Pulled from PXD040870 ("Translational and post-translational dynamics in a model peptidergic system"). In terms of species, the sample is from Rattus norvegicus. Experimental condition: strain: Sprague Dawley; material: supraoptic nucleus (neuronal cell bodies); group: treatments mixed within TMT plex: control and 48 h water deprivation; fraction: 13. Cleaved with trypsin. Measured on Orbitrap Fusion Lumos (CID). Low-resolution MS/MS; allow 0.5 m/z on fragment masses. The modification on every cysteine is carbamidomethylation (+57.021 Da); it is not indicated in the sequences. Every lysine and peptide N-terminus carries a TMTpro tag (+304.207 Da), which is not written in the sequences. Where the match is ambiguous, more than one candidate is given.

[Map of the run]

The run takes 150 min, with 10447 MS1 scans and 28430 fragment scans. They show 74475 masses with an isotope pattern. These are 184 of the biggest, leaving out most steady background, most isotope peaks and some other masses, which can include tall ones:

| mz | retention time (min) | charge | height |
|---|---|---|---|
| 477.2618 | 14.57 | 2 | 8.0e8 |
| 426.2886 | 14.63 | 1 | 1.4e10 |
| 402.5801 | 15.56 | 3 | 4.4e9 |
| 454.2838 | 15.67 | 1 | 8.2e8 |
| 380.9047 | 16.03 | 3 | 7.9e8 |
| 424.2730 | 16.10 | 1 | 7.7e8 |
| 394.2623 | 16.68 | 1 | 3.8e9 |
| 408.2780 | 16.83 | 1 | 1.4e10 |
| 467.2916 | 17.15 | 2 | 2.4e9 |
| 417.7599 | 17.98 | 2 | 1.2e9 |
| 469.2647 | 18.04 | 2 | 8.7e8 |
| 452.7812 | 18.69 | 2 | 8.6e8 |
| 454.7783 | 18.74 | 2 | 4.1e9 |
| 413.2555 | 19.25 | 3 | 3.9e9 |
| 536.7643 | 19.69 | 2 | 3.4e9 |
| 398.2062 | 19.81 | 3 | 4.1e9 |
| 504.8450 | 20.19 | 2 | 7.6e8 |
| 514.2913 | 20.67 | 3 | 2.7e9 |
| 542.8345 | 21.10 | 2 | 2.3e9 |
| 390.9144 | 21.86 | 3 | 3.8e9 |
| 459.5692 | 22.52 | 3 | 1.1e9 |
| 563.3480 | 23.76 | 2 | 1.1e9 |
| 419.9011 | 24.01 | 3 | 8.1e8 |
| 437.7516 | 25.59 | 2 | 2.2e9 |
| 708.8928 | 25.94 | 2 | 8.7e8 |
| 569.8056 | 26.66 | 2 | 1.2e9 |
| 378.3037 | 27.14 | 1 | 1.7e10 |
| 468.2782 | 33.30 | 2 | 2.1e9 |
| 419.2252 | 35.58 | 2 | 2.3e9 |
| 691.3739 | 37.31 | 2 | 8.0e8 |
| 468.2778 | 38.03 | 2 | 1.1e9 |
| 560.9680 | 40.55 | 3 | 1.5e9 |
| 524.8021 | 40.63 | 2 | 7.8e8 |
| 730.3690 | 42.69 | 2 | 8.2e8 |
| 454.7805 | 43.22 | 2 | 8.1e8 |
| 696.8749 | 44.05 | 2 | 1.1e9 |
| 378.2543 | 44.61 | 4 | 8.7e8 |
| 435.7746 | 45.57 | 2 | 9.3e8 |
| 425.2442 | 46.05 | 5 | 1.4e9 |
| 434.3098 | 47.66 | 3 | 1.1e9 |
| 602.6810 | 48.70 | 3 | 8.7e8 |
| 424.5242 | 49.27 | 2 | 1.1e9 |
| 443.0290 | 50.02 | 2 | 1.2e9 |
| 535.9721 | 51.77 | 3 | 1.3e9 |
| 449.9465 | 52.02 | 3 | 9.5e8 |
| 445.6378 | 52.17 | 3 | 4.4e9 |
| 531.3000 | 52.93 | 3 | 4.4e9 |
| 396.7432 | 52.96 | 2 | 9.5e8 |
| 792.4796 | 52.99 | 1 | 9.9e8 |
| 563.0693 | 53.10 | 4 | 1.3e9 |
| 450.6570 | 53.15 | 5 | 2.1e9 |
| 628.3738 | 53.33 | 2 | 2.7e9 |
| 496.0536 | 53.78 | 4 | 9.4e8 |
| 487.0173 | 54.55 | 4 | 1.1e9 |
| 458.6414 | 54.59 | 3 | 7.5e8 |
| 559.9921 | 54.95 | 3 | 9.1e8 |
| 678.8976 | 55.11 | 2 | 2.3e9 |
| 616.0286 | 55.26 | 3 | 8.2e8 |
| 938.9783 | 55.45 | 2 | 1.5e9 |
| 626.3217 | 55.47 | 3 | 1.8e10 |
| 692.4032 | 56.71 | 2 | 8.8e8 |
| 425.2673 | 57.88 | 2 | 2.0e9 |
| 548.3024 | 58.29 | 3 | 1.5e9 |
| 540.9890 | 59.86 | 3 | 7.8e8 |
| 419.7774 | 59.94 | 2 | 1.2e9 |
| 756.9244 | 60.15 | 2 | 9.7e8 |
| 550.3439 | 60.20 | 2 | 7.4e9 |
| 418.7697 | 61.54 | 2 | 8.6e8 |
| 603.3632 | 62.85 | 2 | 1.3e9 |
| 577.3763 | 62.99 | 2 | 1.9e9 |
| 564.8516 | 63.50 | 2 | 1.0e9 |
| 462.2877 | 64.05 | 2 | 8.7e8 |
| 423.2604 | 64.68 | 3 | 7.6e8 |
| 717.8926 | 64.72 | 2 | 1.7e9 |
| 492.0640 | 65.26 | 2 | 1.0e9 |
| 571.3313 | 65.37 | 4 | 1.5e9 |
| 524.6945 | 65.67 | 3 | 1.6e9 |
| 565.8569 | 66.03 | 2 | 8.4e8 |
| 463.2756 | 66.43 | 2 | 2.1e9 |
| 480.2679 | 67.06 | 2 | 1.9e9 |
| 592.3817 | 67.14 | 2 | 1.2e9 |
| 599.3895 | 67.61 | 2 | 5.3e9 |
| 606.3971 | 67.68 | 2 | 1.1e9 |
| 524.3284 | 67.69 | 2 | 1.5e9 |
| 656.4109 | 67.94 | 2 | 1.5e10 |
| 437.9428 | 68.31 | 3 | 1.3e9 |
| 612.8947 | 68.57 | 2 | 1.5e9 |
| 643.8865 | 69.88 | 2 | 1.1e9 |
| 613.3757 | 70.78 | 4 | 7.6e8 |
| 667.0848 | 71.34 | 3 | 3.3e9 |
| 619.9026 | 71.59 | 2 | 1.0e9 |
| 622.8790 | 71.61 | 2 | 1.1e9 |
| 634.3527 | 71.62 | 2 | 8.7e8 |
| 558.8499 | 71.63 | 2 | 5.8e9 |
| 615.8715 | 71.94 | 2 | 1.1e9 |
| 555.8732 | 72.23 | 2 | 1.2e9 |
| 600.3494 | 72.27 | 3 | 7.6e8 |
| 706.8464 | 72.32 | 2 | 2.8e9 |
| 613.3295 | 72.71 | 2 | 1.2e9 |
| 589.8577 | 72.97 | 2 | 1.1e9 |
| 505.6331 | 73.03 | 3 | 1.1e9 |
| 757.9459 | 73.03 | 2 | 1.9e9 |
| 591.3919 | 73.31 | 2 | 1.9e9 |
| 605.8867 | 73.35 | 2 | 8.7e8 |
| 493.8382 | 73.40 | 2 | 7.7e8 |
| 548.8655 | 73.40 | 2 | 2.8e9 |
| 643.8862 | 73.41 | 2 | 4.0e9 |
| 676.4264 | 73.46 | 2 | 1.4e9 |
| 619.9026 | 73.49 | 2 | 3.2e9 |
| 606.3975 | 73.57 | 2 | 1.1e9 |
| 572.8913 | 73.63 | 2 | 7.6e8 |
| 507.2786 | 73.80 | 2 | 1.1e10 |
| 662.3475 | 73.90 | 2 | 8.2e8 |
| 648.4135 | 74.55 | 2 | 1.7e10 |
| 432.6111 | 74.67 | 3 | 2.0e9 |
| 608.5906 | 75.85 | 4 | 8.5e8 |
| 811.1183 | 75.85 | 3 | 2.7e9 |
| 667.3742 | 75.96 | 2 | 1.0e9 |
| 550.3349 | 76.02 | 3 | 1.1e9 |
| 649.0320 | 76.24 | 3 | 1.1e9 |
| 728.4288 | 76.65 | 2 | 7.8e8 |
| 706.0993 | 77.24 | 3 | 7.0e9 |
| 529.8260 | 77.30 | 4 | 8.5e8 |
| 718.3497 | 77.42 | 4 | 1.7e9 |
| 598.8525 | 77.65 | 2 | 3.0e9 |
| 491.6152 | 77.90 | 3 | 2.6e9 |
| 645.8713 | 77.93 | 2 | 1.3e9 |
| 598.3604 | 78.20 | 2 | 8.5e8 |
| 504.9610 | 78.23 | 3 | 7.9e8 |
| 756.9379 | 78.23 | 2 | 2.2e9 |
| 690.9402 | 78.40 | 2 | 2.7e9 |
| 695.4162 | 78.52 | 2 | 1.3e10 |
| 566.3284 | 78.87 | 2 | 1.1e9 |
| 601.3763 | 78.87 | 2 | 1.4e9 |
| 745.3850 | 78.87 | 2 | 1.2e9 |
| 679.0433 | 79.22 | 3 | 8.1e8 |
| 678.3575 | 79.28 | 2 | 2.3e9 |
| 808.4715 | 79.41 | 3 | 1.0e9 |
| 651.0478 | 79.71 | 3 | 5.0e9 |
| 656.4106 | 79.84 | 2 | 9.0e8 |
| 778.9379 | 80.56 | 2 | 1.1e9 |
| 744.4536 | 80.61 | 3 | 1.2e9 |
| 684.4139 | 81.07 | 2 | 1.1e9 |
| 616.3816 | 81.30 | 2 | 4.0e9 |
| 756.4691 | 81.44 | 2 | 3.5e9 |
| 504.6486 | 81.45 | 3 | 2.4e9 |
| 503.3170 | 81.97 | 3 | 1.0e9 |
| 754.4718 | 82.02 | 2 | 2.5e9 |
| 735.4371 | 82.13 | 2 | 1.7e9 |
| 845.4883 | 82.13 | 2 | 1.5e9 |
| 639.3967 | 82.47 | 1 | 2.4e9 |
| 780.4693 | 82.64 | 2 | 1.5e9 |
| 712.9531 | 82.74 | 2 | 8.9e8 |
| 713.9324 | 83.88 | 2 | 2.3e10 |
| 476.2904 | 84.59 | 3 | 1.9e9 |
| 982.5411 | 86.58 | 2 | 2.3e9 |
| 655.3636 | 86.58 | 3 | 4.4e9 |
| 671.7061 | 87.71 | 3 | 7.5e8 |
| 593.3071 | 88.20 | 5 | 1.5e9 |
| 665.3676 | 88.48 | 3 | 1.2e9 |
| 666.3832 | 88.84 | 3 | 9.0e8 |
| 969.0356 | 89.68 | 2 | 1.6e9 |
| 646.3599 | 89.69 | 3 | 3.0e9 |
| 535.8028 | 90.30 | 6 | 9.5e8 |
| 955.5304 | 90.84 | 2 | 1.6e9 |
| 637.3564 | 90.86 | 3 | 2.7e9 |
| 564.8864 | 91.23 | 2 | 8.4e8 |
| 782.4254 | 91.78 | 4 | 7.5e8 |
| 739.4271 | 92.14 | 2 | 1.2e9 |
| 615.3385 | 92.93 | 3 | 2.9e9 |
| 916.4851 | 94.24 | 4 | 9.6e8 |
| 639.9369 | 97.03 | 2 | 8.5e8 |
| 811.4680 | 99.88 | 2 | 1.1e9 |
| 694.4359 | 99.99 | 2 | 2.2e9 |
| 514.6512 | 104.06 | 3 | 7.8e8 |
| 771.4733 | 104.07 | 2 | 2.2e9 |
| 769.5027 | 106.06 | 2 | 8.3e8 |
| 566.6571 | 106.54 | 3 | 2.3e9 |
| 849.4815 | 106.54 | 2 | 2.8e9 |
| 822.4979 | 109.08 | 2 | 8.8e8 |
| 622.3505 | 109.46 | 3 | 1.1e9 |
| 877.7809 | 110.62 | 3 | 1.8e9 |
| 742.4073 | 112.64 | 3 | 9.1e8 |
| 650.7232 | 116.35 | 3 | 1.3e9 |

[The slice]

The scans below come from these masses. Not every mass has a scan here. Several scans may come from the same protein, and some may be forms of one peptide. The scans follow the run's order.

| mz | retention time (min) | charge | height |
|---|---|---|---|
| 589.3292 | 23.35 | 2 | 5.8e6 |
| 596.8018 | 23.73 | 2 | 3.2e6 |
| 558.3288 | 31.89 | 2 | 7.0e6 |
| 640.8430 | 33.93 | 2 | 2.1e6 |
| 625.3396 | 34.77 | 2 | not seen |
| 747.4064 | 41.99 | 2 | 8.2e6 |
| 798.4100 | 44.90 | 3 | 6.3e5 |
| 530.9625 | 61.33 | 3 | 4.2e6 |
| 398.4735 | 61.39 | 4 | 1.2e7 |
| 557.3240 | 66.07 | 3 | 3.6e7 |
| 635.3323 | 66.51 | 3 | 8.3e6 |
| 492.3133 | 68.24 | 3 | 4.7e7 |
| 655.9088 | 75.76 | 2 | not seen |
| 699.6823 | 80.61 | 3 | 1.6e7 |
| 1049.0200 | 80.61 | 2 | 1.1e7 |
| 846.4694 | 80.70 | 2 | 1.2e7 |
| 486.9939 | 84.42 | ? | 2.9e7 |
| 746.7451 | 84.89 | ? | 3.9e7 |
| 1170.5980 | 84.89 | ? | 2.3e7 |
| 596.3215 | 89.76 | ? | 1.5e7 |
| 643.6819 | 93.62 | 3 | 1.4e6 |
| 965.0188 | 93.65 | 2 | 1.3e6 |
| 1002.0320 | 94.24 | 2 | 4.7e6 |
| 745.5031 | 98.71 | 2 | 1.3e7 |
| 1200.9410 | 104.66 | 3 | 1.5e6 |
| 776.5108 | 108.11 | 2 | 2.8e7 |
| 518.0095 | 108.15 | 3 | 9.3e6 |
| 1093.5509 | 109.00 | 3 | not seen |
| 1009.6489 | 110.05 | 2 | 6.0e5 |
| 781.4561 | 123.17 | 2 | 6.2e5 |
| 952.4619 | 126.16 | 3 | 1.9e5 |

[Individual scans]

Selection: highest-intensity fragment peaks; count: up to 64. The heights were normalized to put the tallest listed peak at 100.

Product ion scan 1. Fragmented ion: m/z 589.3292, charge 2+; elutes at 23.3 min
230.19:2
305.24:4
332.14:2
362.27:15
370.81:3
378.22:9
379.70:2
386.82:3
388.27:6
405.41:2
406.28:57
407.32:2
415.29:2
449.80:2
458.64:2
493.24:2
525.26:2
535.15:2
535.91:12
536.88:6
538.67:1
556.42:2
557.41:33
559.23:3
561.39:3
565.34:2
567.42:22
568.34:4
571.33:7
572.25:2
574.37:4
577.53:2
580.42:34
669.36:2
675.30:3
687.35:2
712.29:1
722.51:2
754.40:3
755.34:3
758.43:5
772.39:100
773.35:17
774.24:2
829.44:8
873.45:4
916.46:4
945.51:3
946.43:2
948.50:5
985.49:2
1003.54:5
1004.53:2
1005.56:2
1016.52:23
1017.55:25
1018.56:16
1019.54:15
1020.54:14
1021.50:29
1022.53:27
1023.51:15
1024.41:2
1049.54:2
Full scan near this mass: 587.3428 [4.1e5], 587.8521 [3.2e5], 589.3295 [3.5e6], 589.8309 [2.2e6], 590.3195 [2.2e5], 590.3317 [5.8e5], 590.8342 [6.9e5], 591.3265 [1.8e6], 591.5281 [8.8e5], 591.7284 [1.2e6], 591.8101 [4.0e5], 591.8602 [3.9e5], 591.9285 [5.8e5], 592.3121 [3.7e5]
Annotation: y7+ at 675.30, y8+ +P at 772.39, y8++ at 386.82, b1+ +T at 406.28, b4+ +PPS at 687.35, b5+ +A at 758.43, b6+ +A at 829.44, b7+ +S at 916.46, b8+ +S at 1003.54, y8-H2O+ at 754.40, y8-NH3+ at 755.34, a1+ at 378.22, prec-H2O++ at 580.42, b1+ iso1 at 407.32, y8+ iso1 at 773.35, b8+ iso1 at 1004.53
Putative peptide: TPPSAASSR (secure)
Protein: NHS-like 1 (Nhsl1, A0A8I6ASC1)

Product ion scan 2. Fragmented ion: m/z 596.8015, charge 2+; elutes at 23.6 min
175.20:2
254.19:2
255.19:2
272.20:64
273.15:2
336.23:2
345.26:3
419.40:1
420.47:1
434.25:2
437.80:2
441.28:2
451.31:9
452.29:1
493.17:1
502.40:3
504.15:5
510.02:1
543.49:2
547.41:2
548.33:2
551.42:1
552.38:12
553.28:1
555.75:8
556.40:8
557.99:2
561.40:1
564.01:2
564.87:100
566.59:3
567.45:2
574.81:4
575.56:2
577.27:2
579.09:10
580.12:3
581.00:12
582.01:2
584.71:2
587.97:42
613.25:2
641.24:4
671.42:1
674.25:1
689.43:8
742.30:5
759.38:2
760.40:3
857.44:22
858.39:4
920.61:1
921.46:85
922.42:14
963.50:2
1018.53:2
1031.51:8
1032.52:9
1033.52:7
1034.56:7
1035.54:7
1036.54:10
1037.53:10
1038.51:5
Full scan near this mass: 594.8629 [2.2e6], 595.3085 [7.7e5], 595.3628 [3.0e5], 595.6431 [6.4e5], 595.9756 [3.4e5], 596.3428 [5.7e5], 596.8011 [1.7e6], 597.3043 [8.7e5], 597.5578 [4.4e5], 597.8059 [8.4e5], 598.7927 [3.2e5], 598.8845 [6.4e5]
Annotation: y1+ +R at 175.20, y2+ +P at 272.20, y6+ at 759.38, b1+ +E at 434.25, b5+ at 921.46, b6+ +P at 1018.53, y2-NH3+ at 255.19, y6-NH3+ at 742.30, prec-H2O++ at 587.97, b5+ iso1 at 922.42
Putative peptide: EM(ox)PQDPR (probable)
Protein: Small glutamine-rich tetratricopeptide repeat-containing protein alpha (Sgta, O70593)

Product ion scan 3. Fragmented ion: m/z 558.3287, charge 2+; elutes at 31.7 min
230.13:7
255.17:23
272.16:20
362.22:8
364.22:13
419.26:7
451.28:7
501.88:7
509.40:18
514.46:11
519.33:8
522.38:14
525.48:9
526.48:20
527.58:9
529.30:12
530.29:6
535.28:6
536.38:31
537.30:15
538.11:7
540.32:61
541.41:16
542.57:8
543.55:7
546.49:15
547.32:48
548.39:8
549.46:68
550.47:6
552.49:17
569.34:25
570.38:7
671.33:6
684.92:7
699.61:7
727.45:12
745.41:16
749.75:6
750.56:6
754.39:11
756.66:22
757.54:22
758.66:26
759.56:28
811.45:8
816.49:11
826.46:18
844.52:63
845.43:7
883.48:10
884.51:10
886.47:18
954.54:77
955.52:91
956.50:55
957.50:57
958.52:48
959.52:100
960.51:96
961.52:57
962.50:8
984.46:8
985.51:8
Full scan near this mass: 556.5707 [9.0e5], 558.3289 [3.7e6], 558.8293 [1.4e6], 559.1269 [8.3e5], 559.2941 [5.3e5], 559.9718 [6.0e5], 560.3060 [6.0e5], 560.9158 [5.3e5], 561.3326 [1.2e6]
Annotation: y2+ +PR at 272.16, y5+ +PTV at 569.34, y7+ +GQ at 754.39, b1+ +G at 362.22, b2+ +G at 419.26, b3+ +Q at 547.32, b5+ +PT at 745.41, b6+ +V at 844.52, y2-NH3+ at 255.17, b3-H2O+ at 529.30, b5-H2O+ at 727.45, b6-H2O+ at 826.46, a3+ at 519.33, prec-H2O++ at 549.46, b3+ iso1 at 548.39, y5+ iso1 at 570.38, b6+ iso1 at 845.43
Putative peptide: GGQPTVPR (probable)
Protein: Disabled homolog 2-interacting protein (Dab2ip, Q6P730)

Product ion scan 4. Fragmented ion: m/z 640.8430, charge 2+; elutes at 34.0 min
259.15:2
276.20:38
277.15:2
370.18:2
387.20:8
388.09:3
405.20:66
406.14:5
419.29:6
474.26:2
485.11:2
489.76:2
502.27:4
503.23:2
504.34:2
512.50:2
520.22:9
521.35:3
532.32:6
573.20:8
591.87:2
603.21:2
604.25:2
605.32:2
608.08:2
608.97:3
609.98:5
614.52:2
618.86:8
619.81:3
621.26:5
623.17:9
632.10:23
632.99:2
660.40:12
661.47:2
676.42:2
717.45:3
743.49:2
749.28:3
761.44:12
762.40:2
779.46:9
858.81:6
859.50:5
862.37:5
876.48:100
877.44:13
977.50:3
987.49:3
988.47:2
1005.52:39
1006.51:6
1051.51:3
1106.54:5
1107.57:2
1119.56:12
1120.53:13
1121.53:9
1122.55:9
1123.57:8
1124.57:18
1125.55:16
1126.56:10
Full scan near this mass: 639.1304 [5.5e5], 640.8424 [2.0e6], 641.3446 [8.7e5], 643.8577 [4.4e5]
Annotation: y2+ +TR at 276.20, y3+ +E at 405.20, y4+ +N(deam) at 520.22, y5+ +T at 621.26, y6+ +Q at 749.28, y7+ +L at 862.37, b1+ +N at 419.29, b2+ +L at 532.32, b3+ +Q at 660.40, b4+ +T at 761.44, b5+ +N(deam) at 876.48, b6+ +E at 1005.52, b7+ +T at 1106.54, y2-NH3+ at 259.15, y3-H2O+ at 387.20, y4-H2O+ at 502.27, y5-NH3+ at 604.25, b5-NH3+ at 859.50, b6-H2O+ at 987.49, a6+ at 977.50, prec-H2O++ at 632.10, y3+ iso1 at 406.14, y4+ iso1 at 521.35, b3+ iso1 at 661.47, b4+ iso1 at 762.40, b5+ iso1 at 877.44, b6+ iso1 at 1006.51, b7+ iso1 at 1107.57
Putative peptide: NLQTN(deam)ETR (secure)
Protein: Receptor-type tyrosine-protein phosphatase N2 (Ptprn2, Q63475)

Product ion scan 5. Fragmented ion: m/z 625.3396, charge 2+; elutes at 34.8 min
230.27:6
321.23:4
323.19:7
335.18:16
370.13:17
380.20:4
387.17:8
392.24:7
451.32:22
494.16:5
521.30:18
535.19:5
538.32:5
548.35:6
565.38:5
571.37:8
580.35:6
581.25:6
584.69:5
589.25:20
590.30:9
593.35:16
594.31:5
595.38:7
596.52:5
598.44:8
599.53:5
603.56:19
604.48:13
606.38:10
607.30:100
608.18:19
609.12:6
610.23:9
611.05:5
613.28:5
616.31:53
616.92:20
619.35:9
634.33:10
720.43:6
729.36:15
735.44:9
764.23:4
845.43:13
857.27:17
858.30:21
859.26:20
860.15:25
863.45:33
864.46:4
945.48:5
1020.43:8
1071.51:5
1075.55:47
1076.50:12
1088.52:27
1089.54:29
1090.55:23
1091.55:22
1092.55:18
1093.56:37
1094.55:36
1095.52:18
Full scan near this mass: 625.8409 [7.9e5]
Annotation: y3+ +PDR at 387.17, y6+ +ITQ at 729.36, y7+ +E at 858.30, b1+ +S at 392.24, b2+ +E at 521.30, b3+ +I at 634.33, b4+ +T at 735.44, b5+ +Q at 863.45, b7+ +PD at 1075.55, y3-NH3+ at 370.13, b5-H2O+ at 845.43, a3+ at 606.38, b5+ iso1 at 864.46, b7+ iso1 at 1076.50
Putative peptide: SEITQPDR (secure)
Protein: non-specific serine/threonine protein kinase (Ttbk2, A0A8I6AER0)

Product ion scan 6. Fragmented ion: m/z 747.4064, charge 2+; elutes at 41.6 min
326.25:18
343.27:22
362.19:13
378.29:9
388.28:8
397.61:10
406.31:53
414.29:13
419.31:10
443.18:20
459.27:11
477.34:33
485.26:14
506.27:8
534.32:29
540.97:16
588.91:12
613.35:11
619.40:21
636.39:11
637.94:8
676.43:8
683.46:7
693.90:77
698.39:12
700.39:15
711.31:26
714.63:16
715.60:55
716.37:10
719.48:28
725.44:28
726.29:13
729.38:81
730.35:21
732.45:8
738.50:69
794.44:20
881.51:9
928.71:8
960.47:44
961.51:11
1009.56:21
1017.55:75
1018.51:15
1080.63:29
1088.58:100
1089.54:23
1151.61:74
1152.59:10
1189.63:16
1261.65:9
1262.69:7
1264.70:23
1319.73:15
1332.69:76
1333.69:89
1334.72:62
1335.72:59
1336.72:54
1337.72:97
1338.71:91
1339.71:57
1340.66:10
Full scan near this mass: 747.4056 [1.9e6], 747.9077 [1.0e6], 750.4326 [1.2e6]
Annotation: y3+ +PAR at 343.27, y4+ +A at 414.29, y5+ +A at 485.26, y7+ +SQ at 700.39, y9+ +PY at 960.47, y10+ +G at 1017.55, y11+ +A at 1088.58, b1+ +T at 406.31, b2+ +A at 477.34, b3+ +G at 534.32, b5+ +PY at 794.44, b6+ +S at 881.51, b7+ +Q at 1009.56, b8+ +A at 1080.63, b9+ +A at 1151.61, b11+ +PA at 1319.73, y3-NH3+ at 326.25, y7-NH3+ at 683.46, b2-H2O+ at 459.27, a1+ at 378.29, a3+ at 506.27, y6+ or b4-H2O+ at 613.35, prec-H2O++ at 738.50, y9+ iso1 at 961.51, y10+ iso1 at 1018.51, y11+ iso1 at 1089.54, b9+ iso1 at 1152.59
Putative peptide: TAGPYSQAAPAR (secure)
Protein: Rabphilin-3A (Rph3a, P47709)

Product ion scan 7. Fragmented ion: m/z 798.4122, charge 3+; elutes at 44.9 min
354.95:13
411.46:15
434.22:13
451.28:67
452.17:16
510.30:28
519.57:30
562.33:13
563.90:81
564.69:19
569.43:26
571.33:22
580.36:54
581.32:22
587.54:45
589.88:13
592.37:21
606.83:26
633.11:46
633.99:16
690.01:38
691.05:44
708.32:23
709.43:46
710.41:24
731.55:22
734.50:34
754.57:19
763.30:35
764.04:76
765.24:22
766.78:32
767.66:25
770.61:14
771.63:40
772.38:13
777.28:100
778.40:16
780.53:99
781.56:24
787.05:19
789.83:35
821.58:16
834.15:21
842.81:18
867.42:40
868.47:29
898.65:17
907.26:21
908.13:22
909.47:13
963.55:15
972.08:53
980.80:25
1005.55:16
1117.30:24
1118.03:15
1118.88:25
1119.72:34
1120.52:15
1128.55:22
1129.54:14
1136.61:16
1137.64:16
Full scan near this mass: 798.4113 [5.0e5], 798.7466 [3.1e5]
Annotation: y1+ +K at 451.28, y2+ +E at 580.36, y3+ +E at 709.43, y5+ +AS at 867.42, y7+ +NM(ox) at 1128.55, b2+ +EH at 571.33, b3+ +H at 708.32, b4+ +L at 821.58, b4++ at 411.46, b7+ +SEV at 1136.61, b8++ +Q at 633.11, b9++ +N at 690.01, b10++ +M(ox) at 763.30, b13++ +ASE at 907.26, b10-H2O++ at 754.57, y2-H2O+ or b12+++ at 562.33, y12++ or b12++ at 842.81, y1+ iso1 at 452.17, y2+ iso1 at 581.32, y3+ iso1 at 710.41, y7+ iso1 at 1129.54
Putative peptide: EHHLSEVQNM(ox)ASEEK at M+1 (probable)
Protein: Isocitrate dehydrogenase [NAD] subunit beta, mitochondrial (Idh3B, Q68FX0)

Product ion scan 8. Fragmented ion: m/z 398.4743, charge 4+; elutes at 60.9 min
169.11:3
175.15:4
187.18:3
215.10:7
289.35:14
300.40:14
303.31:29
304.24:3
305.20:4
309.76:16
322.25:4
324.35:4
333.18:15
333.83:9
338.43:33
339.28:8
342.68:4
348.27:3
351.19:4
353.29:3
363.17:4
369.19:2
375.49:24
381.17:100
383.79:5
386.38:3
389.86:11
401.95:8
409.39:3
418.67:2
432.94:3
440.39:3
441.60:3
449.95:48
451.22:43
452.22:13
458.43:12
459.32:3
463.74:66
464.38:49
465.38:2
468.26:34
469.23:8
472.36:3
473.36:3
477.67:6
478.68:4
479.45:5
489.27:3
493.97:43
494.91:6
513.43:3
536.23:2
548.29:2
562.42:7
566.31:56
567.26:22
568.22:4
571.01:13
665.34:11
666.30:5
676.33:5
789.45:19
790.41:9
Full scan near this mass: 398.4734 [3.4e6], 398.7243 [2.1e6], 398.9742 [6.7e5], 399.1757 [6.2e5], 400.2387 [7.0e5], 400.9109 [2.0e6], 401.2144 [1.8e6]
Annotation: y1+ +R at 175.15, y3+ +IY at 451.22, y4+ +D at 566.31, y5+ +V at 665.34, y5++ at 333.18, y7++ +IH at 458.43, y8++ +A at 493.97, y9+++ +H at 375.49, b1+ +Y at 468.26, b2++ +H at 303.31, b3+ +A at 676.33, b4+ +I at 789.45, b5++ +H at 463.74, b5+++ at 309.76, b6++ +V at 513.43, b7++ +D at 571.01, b7+++ at 381.17, y4-H2O+ at 548.29, y3+ iso1 at 452.22, b1+ iso1 at 469.23, y4+ iso1 at 567.26, y5+ iso1 at 666.30, b4+ iso1 at 790.41
Putative peptide: YHAIHVDIYR (secure)
Protein: Methionine--tRNA ligase, cytoplasmic (Mars1, D3Z941)

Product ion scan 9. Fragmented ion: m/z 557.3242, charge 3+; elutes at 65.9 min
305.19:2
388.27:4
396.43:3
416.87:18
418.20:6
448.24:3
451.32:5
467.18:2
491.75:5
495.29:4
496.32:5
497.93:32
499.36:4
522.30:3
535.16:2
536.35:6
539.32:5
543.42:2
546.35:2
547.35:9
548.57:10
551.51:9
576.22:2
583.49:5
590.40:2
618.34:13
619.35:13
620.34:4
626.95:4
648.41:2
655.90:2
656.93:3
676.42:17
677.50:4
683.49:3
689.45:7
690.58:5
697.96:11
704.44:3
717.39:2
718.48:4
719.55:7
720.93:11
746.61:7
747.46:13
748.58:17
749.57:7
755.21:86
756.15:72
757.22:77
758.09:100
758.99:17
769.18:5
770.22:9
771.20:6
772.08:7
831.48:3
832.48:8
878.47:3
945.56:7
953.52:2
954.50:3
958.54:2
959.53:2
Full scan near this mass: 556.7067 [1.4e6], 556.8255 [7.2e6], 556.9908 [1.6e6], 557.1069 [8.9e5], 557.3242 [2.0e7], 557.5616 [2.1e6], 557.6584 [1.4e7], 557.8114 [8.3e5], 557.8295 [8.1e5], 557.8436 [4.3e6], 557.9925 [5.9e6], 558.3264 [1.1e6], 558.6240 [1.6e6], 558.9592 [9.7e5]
Annotation: y6++ at 497.93, y8++ +EE at 626.95, b2+ +LE at 547.35, b3+ +E at 676.42, b4+ +A at 747.46, b5+ +M at 878.47, b8++ +ANK at 748.58, a3+ at 648.41, prec-H2O+++ at 551.51, b3+ iso1 at 677.50
Putative peptide: LEEAMANKR (probable)
Protein: Glutathione S-transferase omega-1 (Gsto1, Q9Z339)

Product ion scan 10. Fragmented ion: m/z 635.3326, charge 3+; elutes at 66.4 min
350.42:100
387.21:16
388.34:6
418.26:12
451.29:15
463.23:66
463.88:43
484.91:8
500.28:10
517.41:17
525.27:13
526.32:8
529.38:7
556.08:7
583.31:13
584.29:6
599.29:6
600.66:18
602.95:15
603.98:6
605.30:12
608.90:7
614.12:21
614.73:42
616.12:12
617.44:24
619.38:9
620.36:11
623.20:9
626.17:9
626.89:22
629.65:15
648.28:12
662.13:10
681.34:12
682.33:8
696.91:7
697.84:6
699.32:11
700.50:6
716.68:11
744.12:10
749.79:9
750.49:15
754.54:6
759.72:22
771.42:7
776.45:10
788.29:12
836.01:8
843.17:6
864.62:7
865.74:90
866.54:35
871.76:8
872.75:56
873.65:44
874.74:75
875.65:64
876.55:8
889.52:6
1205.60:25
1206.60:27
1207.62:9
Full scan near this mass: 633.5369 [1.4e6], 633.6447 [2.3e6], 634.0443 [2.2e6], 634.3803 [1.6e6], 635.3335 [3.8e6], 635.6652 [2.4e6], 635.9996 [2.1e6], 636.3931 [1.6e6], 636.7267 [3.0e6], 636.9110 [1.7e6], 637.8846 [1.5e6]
Annotation: y3+ +PDR at 387.21, y6+ +VGR at 699.32, y6++ at 350.42, y9++ +GPD at 484.91, y12+++ +MQC at 463.23, y13++ +V at 744.12, b1+ +I at 418.26, b2+ +V at 517.41, b3+ +M at 648.28, b4+ +Q at 776.45, b8+ at 1205.60, b11++ +VGR at 759.72, b13++ +PD at 865.74, y4-H2O+ at 525.27, y5-NH3+ at 583.31, b11-H2O++ at 750.49, b10++ or y6-H2O+ at 681.34, prec-H2O+++ at 629.65, y3+ iso1 at 388.34, y5-NH3+ iso1 at 584.29, y6+ iso1 at 700.50
Putative peptide: IVMQCGPDVGRPDR (secure)
Protein: Transgelin (Tagln, P31232)

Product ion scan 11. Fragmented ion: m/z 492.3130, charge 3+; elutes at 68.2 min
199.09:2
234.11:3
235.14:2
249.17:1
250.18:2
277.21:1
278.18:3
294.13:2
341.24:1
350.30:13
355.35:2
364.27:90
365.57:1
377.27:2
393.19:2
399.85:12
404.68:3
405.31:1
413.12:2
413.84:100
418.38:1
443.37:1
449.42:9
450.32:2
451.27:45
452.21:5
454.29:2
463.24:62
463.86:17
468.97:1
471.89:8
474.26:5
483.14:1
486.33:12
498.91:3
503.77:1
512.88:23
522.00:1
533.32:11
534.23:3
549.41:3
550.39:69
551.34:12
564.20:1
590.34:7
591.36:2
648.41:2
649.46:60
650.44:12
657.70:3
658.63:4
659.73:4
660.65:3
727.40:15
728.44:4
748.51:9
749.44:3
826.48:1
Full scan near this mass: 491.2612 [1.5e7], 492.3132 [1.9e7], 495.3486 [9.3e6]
Annotation: y1+ +K at 451.27, y2+ +V at 550.39, y4+ +TP at 748.51, b3+ +VSV at 590.34, b4+ +H at 727.40, b4++ at 364.27, b7++ +TPV at 512.88, y2-NH3+ at 533.32, b4-H2O++ at 355.35, b6-H2O++ at 454.29, a2+ or b6++ at 463.24, prec-H2O+++ at 486.33, y1+ iso1 at 452.21, y2-NH3+ iso1 at 534.23, y2+ iso1 at 551.34, b3+ iso1 at 591.36, b4+ iso1 at 728.44, y4+ iso1 at 749.44
Putative peptide: VSVHTPVK (probable)
Protein: Arf-GAP with coiled-coil, ANK repeat and PH domain-containing protein 2 (Acap2, Q5FVC7)

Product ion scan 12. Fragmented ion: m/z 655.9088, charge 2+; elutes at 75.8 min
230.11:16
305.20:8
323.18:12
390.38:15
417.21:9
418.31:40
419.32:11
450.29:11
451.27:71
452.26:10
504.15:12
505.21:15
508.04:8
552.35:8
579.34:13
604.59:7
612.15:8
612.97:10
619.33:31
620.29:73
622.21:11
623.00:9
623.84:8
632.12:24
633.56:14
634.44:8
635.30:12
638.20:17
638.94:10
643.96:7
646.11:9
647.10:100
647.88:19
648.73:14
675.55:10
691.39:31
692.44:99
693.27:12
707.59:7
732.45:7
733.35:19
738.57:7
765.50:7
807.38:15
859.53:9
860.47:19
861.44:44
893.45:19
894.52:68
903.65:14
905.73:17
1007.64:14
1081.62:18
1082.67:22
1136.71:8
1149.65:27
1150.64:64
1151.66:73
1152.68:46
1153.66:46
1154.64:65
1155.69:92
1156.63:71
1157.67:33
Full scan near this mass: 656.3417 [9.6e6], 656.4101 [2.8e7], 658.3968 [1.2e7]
Annotation: y1+ +K at 451.27, y3+ +AG at 579.34, y4+ +W at 765.50, y6+ +AG at 893.45, b1+ +L at 418.31, b4+ +AGW at 732.45, b6+ +AG at 860.47, a1+ at 390.38, prec-H2O++ at 647.10, b1+ iso1 at 419.32, y1+ iso1 at 452.26
Putative peptide: LAGWAGK (probable)
Protein: Pterin-4-alpha-carbinolamine dehydratase (Pcbd1, A0ABK0LRS6)

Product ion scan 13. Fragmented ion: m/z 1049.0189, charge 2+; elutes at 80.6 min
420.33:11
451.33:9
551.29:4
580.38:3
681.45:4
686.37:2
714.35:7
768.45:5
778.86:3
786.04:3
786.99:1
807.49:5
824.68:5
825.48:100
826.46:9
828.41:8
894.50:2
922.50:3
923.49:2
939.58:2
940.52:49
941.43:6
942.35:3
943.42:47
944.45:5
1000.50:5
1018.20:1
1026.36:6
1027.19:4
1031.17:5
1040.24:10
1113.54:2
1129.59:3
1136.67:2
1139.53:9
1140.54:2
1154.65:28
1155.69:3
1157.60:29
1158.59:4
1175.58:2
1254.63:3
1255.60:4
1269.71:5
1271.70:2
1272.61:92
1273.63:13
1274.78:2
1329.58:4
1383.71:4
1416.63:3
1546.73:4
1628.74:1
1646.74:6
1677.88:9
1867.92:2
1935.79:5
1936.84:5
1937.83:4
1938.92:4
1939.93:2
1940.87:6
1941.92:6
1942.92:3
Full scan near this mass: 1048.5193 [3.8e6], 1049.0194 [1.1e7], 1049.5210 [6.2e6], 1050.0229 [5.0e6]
Annotation: y1+ +K at 451.33, y2+ +E at 580.38, y3+ +T at 681.45, y4+ +S at 768.45, y5+ +G at 825.48, y6+ +N(deam) at 940.52, y8+ +TL at 1154.65, y9+ +D at 1269.71, y10+ +N at 1383.71, y11+ +Y at 1546.73, y12+ +M at 1677.88, b1+ +D at 420.33, b2+ +M at 551.29, b3+ +Y at 714.35, b4+ +N at 828.41, b5+ +D at 943.42, b7+ +TL at 1157.60, b8+ +N(deam) at 1272.61, b9+ +G at 1329.58, b10+ +S at 1416.63, b12+ +TE at 1646.74, y5-H2O+ at 807.49, y6-H2O+ at 922.50, y8-H2O+ at 1136.67, b7-H2O+ at 1139.53, b8-H2O+ at 1254.63, b8-NH3+ at 1255.60, b12-H2O+ at 1628.74, a3+ at 686.37, a7+ at 1129.59, prec-H2O++ at 1040.24, y5+ iso1 at 826.46, y6+ iso1 at 941.43, b5+ iso1 at 944.45, y8+ iso1 at 1155.69, b7+ iso1 at 1158.59, b8+ iso1 at 1273.63
Putative peptide: DMYNDTLN(deam)GSTEK (secure)
Protein: KH domain-containing RNA-binding protein QKI (Qki, Q91XU1)

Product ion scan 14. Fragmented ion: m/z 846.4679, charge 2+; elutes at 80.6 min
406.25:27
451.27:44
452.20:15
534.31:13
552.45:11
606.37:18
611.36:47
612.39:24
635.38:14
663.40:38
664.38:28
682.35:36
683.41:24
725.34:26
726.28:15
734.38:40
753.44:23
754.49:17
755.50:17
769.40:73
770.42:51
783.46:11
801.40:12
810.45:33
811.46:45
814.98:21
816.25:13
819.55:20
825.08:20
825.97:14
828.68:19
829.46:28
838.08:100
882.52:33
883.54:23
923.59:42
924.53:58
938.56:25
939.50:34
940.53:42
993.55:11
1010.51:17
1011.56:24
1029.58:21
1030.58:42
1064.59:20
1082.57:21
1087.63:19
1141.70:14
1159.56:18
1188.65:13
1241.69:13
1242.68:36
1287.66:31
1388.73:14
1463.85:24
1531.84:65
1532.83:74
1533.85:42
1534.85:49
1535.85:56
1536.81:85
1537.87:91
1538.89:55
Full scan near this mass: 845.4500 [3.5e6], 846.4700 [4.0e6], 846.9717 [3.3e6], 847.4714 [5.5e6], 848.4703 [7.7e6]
Annotation: y1+ +K at 451.27, y2+ +C at 611.36, y3+ +A at 682.35, y4+ +S at 769.40, y5+ +L at 882.52, y6+ +F at 1029.58, b1+ +T at 406.25, b2+ +Q at 534.31, b3+ +E at 663.40, b4+ +F at 810.45, b5+ +L at 923.59, b6+ +S at 1010.51, b8+ +AC at 1241.69, y6-H2O+ at 1011.56, b6-NH3+ at 993.55, b7-NH3+ at 1064.59, a3+ at 635.38, y1+ iso1 at 452.20, y2+ iso1 at 612.39, y5+ iso1 at 883.54
Putative peptide: TQEFLSACK (secure)
Protein: Syntaxin-5 (Stx5, Q08851)

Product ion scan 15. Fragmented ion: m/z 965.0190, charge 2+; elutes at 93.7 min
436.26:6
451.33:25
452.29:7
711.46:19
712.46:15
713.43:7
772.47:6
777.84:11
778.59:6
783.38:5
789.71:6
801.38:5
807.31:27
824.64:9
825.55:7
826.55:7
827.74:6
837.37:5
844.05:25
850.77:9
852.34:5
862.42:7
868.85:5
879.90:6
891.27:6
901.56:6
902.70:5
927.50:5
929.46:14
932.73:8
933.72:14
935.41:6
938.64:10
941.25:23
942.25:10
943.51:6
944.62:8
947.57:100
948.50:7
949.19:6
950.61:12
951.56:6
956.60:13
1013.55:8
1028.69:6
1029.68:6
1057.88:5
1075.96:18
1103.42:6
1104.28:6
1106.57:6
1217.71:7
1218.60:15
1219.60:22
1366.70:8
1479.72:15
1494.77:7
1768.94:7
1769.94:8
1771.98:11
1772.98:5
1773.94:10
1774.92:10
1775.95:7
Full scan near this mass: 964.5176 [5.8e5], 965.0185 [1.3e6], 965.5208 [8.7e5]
Annotation: y1+ +K at 451.33, y3+ +FI at 711.46, y4+ +D at 826.55, y5+ +T at 927.50, y6+ +T at 1028.69, b1+ +M at 436.26, b6+ at 901.56, b8+ +TT at 1103.42, b9+ +D at 1218.60, a5+ at 772.47, y1+ iso1 at 452.29
Putative peptide: MGGYSTTTDFIK (probable)
Protein: Isocitrate dehydrogenase [NAD] subunit beta, mitochondrial (Idh3B, Q68FX0)

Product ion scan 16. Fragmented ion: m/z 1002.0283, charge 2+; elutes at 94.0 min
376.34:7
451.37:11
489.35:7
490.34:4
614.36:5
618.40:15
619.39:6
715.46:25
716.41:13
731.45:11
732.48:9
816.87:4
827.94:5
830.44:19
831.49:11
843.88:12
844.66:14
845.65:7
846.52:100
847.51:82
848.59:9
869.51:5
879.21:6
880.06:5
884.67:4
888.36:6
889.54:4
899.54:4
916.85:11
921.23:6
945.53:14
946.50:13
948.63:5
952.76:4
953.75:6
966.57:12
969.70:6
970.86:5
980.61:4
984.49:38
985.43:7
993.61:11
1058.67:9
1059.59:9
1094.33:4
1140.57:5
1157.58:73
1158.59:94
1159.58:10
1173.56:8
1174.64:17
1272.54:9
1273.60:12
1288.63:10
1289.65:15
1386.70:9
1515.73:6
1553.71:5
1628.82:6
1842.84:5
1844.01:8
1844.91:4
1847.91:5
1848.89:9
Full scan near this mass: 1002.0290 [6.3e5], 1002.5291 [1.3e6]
Annotation: y1+ +K at 451.37, y2+ +Y at 614.36, y3+ +T at 715.46, y4+ +D at 830.44, y5+ +N(deam) at 945.53, y7+ +PD at 1157.58, y8+ +D at 1272.54, b1+ +A at 376.34, b2+ +L at 489.35, b3+ +E at 618.40, b4+ +L at 731.45, b5+ +D at 846.52, b7+ +PD at 1058.67, b8+ +N(deam) at 1173.56, b9+ +D at 1288.63, y7-NH3+ at 1140.57, b3+ iso1 at 619.39, y3+ iso1 at 716.41, y4+ iso1 at 831.49
Putative peptide: ALELDPDN(deam)DTYK (secure)
Protein: Small glutamine-rich tetratricopeptide repeat-containing protein alpha (Sgta, O70593)

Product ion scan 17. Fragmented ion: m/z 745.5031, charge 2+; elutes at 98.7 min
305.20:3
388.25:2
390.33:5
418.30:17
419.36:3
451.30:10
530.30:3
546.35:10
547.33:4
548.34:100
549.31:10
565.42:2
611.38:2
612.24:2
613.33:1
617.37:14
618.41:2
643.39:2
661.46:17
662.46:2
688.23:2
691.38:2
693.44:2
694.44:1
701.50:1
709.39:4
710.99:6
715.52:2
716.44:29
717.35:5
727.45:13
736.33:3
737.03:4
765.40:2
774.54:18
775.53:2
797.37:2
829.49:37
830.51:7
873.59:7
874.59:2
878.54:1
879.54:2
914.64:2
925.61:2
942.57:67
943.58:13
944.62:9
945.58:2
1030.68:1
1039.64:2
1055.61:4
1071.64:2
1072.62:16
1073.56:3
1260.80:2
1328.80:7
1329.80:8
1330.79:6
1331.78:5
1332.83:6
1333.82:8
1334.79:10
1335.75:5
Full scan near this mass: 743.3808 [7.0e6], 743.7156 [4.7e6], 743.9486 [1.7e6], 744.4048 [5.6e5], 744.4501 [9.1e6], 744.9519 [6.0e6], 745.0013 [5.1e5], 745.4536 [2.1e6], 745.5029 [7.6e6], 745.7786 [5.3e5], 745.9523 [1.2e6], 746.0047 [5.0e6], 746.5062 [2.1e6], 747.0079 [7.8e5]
Annotation: y1+ +K at 451.30, y2+ +P at 548.34, y3+ +L at 661.46, y5+ +IV at 873.59, y6+ +A at 944.62, b2+ +QL at 546.35, b3+ +A at 617.37, b5+ +IV at 829.49, b6+ +L at 942.57, y2-H2O+ at 530.30, b6-NH3+ at 925.61, a6+ at 914.64, b2+ iso1 at 547.33, y2+ iso1 at 549.31, b3+ iso1 at 618.41, y3+ iso1 at 662.46, b5+ iso1 at 830.51, y5+ iso1 at 874.59, b6+ iso1 at 943.58, y6+ iso1 at 945.58
Putative peptide: QLAIVLPK (uncertain) / QLAILVPK (outside chance) / LQAILVPK (outside chance)
The order of two neighbouring residues is in doubt.

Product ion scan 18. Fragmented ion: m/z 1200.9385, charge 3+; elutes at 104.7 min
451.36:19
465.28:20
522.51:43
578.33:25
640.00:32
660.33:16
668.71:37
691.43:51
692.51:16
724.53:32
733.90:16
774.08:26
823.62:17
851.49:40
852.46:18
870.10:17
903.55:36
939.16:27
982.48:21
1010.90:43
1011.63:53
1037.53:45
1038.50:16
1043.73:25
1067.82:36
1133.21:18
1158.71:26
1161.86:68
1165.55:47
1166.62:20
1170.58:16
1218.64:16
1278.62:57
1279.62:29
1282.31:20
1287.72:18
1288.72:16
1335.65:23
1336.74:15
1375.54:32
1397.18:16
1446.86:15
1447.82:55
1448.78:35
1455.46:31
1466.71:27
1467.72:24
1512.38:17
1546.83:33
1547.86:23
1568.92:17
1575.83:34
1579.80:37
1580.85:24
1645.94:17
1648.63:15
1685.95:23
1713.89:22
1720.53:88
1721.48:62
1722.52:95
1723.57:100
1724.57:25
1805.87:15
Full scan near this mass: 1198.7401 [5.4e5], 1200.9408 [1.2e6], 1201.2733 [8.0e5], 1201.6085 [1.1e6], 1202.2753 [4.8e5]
Annotation: y1+ +K at 451.36, y3+ +CK at 1043.73, y3++ at 522.51, y4+ +D at 1158.71, y5+ +E at 1287.72, y6+ +C at 1447.82, y6++ at 724.53, y7+ +V at 1546.83, y7++ at 774.08, y8+ +V at 1645.94, y8++ at 823.62, y9+ +C at 1805.87, y9++ at 903.55, y10++ +A at 939.16, y11++ +S at 982.48, y12++ +G at 1010.90, y13++ +L at 1067.82, y14++ +M at 1133.21, y15++ +G at 1161.86, y17++ +QL at 1282.31, y19++ +GE at 1375.54, y20++ +C at 1455.46, b1+ +C at 465.28, b2+ +I at 578.33, b3+ +L at 691.43, b4+ +C at 851.49, b6+ +GE at 1037.53, b7+ +Q at 1165.55, b8+ +L at 1278.62, b8++ at 640.00, b9+ +G at 1335.65, b10+ +M at 1466.71, b10++ at 733.90, b11+ +L at 1579.80, b3+ iso1 at 692.51, b4+ iso1 at 852.46, b6+ iso1 at 1038.50, b7+ iso1 at 1166.62, b8+ iso1 at 1279.62, y5+ iso1 at 1288.72, b9+ iso1 at 1336.74, y6+ iso1 at 1448.78, b10+ iso1 at 1467.72, y7+ iso1 at 1547.86, b11+ iso1 at 1580.85
Putative peptide: CILCGEQLGMLGSACVVCEDCKK at M+1 (uncertain) / CILCGEQ(deam)LGMLGSACVVCEDCKK (outside chance)
The 1 Da shift has two readings: isotope or deamidation.
Protein: Rabphilin-3A (Rph3a, P47709), if the peptide is right

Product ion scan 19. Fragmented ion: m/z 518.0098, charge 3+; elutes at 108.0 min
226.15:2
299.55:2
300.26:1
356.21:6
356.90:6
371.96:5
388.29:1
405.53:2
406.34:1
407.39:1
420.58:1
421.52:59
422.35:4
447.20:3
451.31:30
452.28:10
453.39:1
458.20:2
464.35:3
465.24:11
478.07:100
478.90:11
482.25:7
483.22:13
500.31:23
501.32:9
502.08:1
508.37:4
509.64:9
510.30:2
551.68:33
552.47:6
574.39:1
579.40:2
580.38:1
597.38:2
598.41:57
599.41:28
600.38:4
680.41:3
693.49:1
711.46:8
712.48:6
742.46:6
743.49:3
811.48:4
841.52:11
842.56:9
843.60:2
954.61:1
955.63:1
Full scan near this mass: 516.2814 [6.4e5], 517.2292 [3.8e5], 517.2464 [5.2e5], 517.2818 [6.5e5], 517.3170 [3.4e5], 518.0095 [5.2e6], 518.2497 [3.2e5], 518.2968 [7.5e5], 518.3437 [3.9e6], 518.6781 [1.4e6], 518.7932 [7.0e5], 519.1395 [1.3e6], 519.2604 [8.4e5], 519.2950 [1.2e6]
Annotation: y1+ +K at 451.31, y1++ at 226.15, y2+ +F at 598.41, y3+ +I at 711.46, y3++ at 356.21, b3+ +VLG at 574.39, b5+ +PA at 742.46, b5++ at 371.96, b6+ +V at 841.52, b6++ at 421.52, b7+ +I at 954.61, b7++ at 478.07, b8++ +F at 551.68, b2-NH3+ at 500.31, y1+ iso1 at 452.28, b2-NH3+ iso1 at 501.32, y2+ iso1 at 599.41, b5+ iso1 at 743.49
Putative peptide: VLGPAVIFK (secure)
Protein: Receptor-type tyrosine-protein phosphatase N2 (Ptprn2, Q63475)

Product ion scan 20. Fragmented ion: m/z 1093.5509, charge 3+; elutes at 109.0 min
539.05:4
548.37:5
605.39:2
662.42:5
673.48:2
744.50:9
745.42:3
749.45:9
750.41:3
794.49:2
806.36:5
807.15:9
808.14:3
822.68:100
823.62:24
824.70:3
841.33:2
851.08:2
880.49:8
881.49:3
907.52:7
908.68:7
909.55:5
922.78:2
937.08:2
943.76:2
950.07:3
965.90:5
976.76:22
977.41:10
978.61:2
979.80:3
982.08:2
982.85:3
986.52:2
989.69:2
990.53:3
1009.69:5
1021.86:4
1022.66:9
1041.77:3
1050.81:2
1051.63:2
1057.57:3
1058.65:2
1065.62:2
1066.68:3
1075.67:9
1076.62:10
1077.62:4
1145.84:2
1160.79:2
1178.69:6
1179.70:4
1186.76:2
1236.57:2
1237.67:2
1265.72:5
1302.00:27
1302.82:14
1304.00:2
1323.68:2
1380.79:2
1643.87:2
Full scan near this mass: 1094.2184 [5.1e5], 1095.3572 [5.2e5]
Annotation: y2+ +PK at 548.37, y3+ +G at 605.39, y4+ +G at 662.42, y5+ +S at 749.45, y6+ +M at 880.49, y8+ +PV at 1076.62, y9+ +C at 1236.57, y10+ +S at 1323.68, y15++ at 950.07, y20++ at 1186.76, b4+ at 744.50, b5+ +Y at 907.52, b7+ +GT at 1065.62, b8+ +I at 1178.69, b9+ +S at 1265.72, b10+ +D at 1380.79, b8-H2O+ at 1160.79, b4+ iso1 at 745.42, y5+ iso1 at 750.41, y6+ iso1 at 881.49, y8+ iso1 at 1077.62, b8+ iso1 at 1179.70, y9+ iso1 at 1237.67
Putative peptide: VNLIYGTISDGCTEQSCPVMSGGPK (secure)
Protein: MOB1, Mps One Binder kinase activator-like 2B (Yeast) (Predicted), isoform CRA_b (Mobkl2b_predicted, A6K8H7)

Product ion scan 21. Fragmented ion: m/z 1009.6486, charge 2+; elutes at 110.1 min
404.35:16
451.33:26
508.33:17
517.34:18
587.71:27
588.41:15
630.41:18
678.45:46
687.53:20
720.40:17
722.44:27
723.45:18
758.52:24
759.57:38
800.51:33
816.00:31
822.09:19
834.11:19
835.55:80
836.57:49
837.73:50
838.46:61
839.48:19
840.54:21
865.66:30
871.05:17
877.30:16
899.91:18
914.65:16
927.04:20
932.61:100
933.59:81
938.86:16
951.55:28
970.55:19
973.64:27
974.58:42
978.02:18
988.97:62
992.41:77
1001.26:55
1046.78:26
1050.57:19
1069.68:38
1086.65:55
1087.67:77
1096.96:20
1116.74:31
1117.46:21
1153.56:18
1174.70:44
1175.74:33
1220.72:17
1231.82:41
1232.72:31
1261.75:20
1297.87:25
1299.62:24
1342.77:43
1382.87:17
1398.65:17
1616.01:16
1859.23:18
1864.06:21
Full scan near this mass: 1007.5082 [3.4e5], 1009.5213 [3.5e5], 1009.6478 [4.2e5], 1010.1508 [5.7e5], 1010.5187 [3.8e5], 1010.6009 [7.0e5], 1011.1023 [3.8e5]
Annotation: y1+ +K at 451.33, y4+ +GTL at 722.44, y5+ +I at 835.55, y6+ +P at 932.61, y8++ +QL at 587.71, b1+ +V at 404.35, b2+ +I at 517.34, b3+ +I at 630.41, b4+ +Q at 758.52, b6+ +SQ at 973.64, b7+ +L at 1086.65, y6-H2O+ at 914.65, b7-NH3+ at 1069.68, y5+ iso1 at 836.57
Putative peptide: VIIQSQLPIGTLK (uncertain) / VILQSQLPIGTLK (uncertain)
These differ only by I and L, which have the same mass.
Protein: Macrophage colony-stimulating factor 1 receptor (Csf1r, Q00495)

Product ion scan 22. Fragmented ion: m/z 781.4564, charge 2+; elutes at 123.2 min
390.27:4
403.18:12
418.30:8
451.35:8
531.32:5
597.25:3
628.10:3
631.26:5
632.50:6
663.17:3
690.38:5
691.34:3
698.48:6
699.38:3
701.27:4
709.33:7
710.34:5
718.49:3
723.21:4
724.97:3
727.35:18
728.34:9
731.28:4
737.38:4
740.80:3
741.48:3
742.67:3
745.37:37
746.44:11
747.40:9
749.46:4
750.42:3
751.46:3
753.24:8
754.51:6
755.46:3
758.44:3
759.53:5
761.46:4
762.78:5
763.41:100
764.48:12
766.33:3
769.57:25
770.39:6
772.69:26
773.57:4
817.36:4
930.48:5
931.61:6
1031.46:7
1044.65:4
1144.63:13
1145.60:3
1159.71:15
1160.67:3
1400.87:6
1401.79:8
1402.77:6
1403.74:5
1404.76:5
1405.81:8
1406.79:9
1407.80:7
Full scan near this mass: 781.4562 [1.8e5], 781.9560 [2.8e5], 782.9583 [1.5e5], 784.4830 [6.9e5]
Annotation: y3+ +NNR at 403.18, y5+ +LD at 631.26, y6+ +W at 817.36, y7+ +L at 930.48, y8+ +T at 1031.46, y9+ +L at 1144.63, b1+ +L at 418.30, b2+ +L at 531.32, b3+ +T at 632.50, b4+ +L at 745.37, b5+ +W at 931.61, b6+ +L at 1044.65, b7+ +D at 1159.71, a1+ at 390.27, prec-H2O++ at 772.69, b4+ iso1 at 746.44, y9+ iso1 at 1145.60, b7+ iso1 at 1160.67
Putative peptide: LLTLWLDNNR (secure)
Protein: Multifunctional ROCO family signaling regulator 1 (Mfhas1, A0A8I5ZRZ8)

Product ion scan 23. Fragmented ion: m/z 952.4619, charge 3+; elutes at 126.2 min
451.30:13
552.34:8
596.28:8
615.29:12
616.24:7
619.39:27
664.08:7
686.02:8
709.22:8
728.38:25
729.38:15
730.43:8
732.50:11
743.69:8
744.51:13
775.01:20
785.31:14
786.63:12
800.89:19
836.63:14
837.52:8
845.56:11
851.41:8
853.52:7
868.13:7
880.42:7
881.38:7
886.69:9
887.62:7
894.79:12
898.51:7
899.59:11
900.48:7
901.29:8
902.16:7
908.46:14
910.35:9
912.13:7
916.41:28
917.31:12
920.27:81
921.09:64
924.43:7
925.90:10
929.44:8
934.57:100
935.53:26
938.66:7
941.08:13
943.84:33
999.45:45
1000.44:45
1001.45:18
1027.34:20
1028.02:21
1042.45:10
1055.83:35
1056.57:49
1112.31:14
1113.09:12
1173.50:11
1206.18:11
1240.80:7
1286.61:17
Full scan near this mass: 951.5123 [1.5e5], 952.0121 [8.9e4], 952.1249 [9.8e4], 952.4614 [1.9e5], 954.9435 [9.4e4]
Annotation: none
Putative peptide: no peptide assigned

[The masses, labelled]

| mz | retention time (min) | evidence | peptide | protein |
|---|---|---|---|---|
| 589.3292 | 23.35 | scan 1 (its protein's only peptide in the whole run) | TPPSAASSR | Nhsl1 (rests on one peptide) |
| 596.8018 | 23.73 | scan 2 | EM(ox)PQDPR | Sgta |
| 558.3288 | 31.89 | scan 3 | GGQPTVPR | Dab2ip |
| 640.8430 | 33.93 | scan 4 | NLQTN(deam)ETR | Ptprn2 |
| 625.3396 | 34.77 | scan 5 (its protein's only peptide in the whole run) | SEITQPDR | Ttbk2 (rests on one peptide) |
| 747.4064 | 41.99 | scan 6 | TAGPYSQAAPAR | Rph3a |
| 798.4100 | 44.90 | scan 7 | EHHLSEVQNM(ox)ASEEK at M+1 | Idh3B |
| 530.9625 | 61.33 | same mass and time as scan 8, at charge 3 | YHAIHVDIYR | Mars1 |
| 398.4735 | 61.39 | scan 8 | YHAIHVDIYR | Mars1 |
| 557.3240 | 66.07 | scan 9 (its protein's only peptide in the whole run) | LEEAMANKR | Gsto1 (rests on one peptide) |
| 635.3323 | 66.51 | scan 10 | IVMQCGPDVGRPDR | Tagln |
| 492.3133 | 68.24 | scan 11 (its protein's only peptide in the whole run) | VSVHTPVK | Acap2 (rests on one peptide) |
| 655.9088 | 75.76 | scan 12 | LAGWAGK | Pcbd1 |
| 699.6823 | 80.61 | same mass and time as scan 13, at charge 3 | DMYNDTLN(deam)GSTEK | Qki |
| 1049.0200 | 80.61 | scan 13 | DMYNDTLN(deam)GSTEK | Qki |
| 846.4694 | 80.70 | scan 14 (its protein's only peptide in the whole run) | TQEFLSACK | Stx5 (rests on one peptide) |
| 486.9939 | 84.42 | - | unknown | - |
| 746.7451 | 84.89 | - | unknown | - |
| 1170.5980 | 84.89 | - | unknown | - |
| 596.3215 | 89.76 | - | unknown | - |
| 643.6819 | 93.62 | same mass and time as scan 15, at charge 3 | MGGYSTTTDFIK | Idh3B |
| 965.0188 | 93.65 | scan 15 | MGGYSTTTDFIK | Idh3B |
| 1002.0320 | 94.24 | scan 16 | ALELDPDN(deam)DTYK | Sgta |
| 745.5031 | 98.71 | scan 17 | QLAIVLPK (uncertain) | - |
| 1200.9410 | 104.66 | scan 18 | CILCGEQLGMLGSACVVCEDCKK at M+1 (uncertain) | Rph3a, if the peptide is right |
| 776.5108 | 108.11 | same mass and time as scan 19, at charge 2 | VLGPAVIFK | Ptprn2 |
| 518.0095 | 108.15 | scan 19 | VLGPAVIFK | Ptprn2 |
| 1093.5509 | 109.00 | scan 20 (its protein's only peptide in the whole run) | VNLIYGTISDGCTEQSCPVMSGGPK | MOB1, Mps One Binder kinase activator-like 2B (Yeast) (Predicted), isoform CRA_b (A6K8H7) (rests on one peptide) |
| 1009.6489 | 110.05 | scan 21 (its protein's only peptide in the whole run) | VIIQSQLPIGTLK (I or L uncertain) | Csf1r (rests on one peptide) |
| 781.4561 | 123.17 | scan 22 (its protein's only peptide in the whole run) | LLTLWLDNNR | Mfhas1 (rests on one peptide) |
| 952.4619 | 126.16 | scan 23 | unknown | - |

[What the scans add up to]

- Scans 2 and 16: 2 peptides of Small glutamine-rich tetratricopeptide repeat-containing protein alpha (Sgta, O70593). These scans cover residues 70-76 and 185-196 of its 314 residues.
- Scans 4 and 19: 2 peptides of Receptor-type tyrosine-protein phosphatase N2 (Ptprn2, Q63475). These scans cover residues 538-546 and 883-890 of its 1004 residues.
- Scans 7 and 15: 2 peptides of Isocitrate dehydrogenase [NAD] subunit beta, mitochondrial (Idh3B, Q68FX0). These scans cover residues 82-96 and 363-374 of its 385 residues.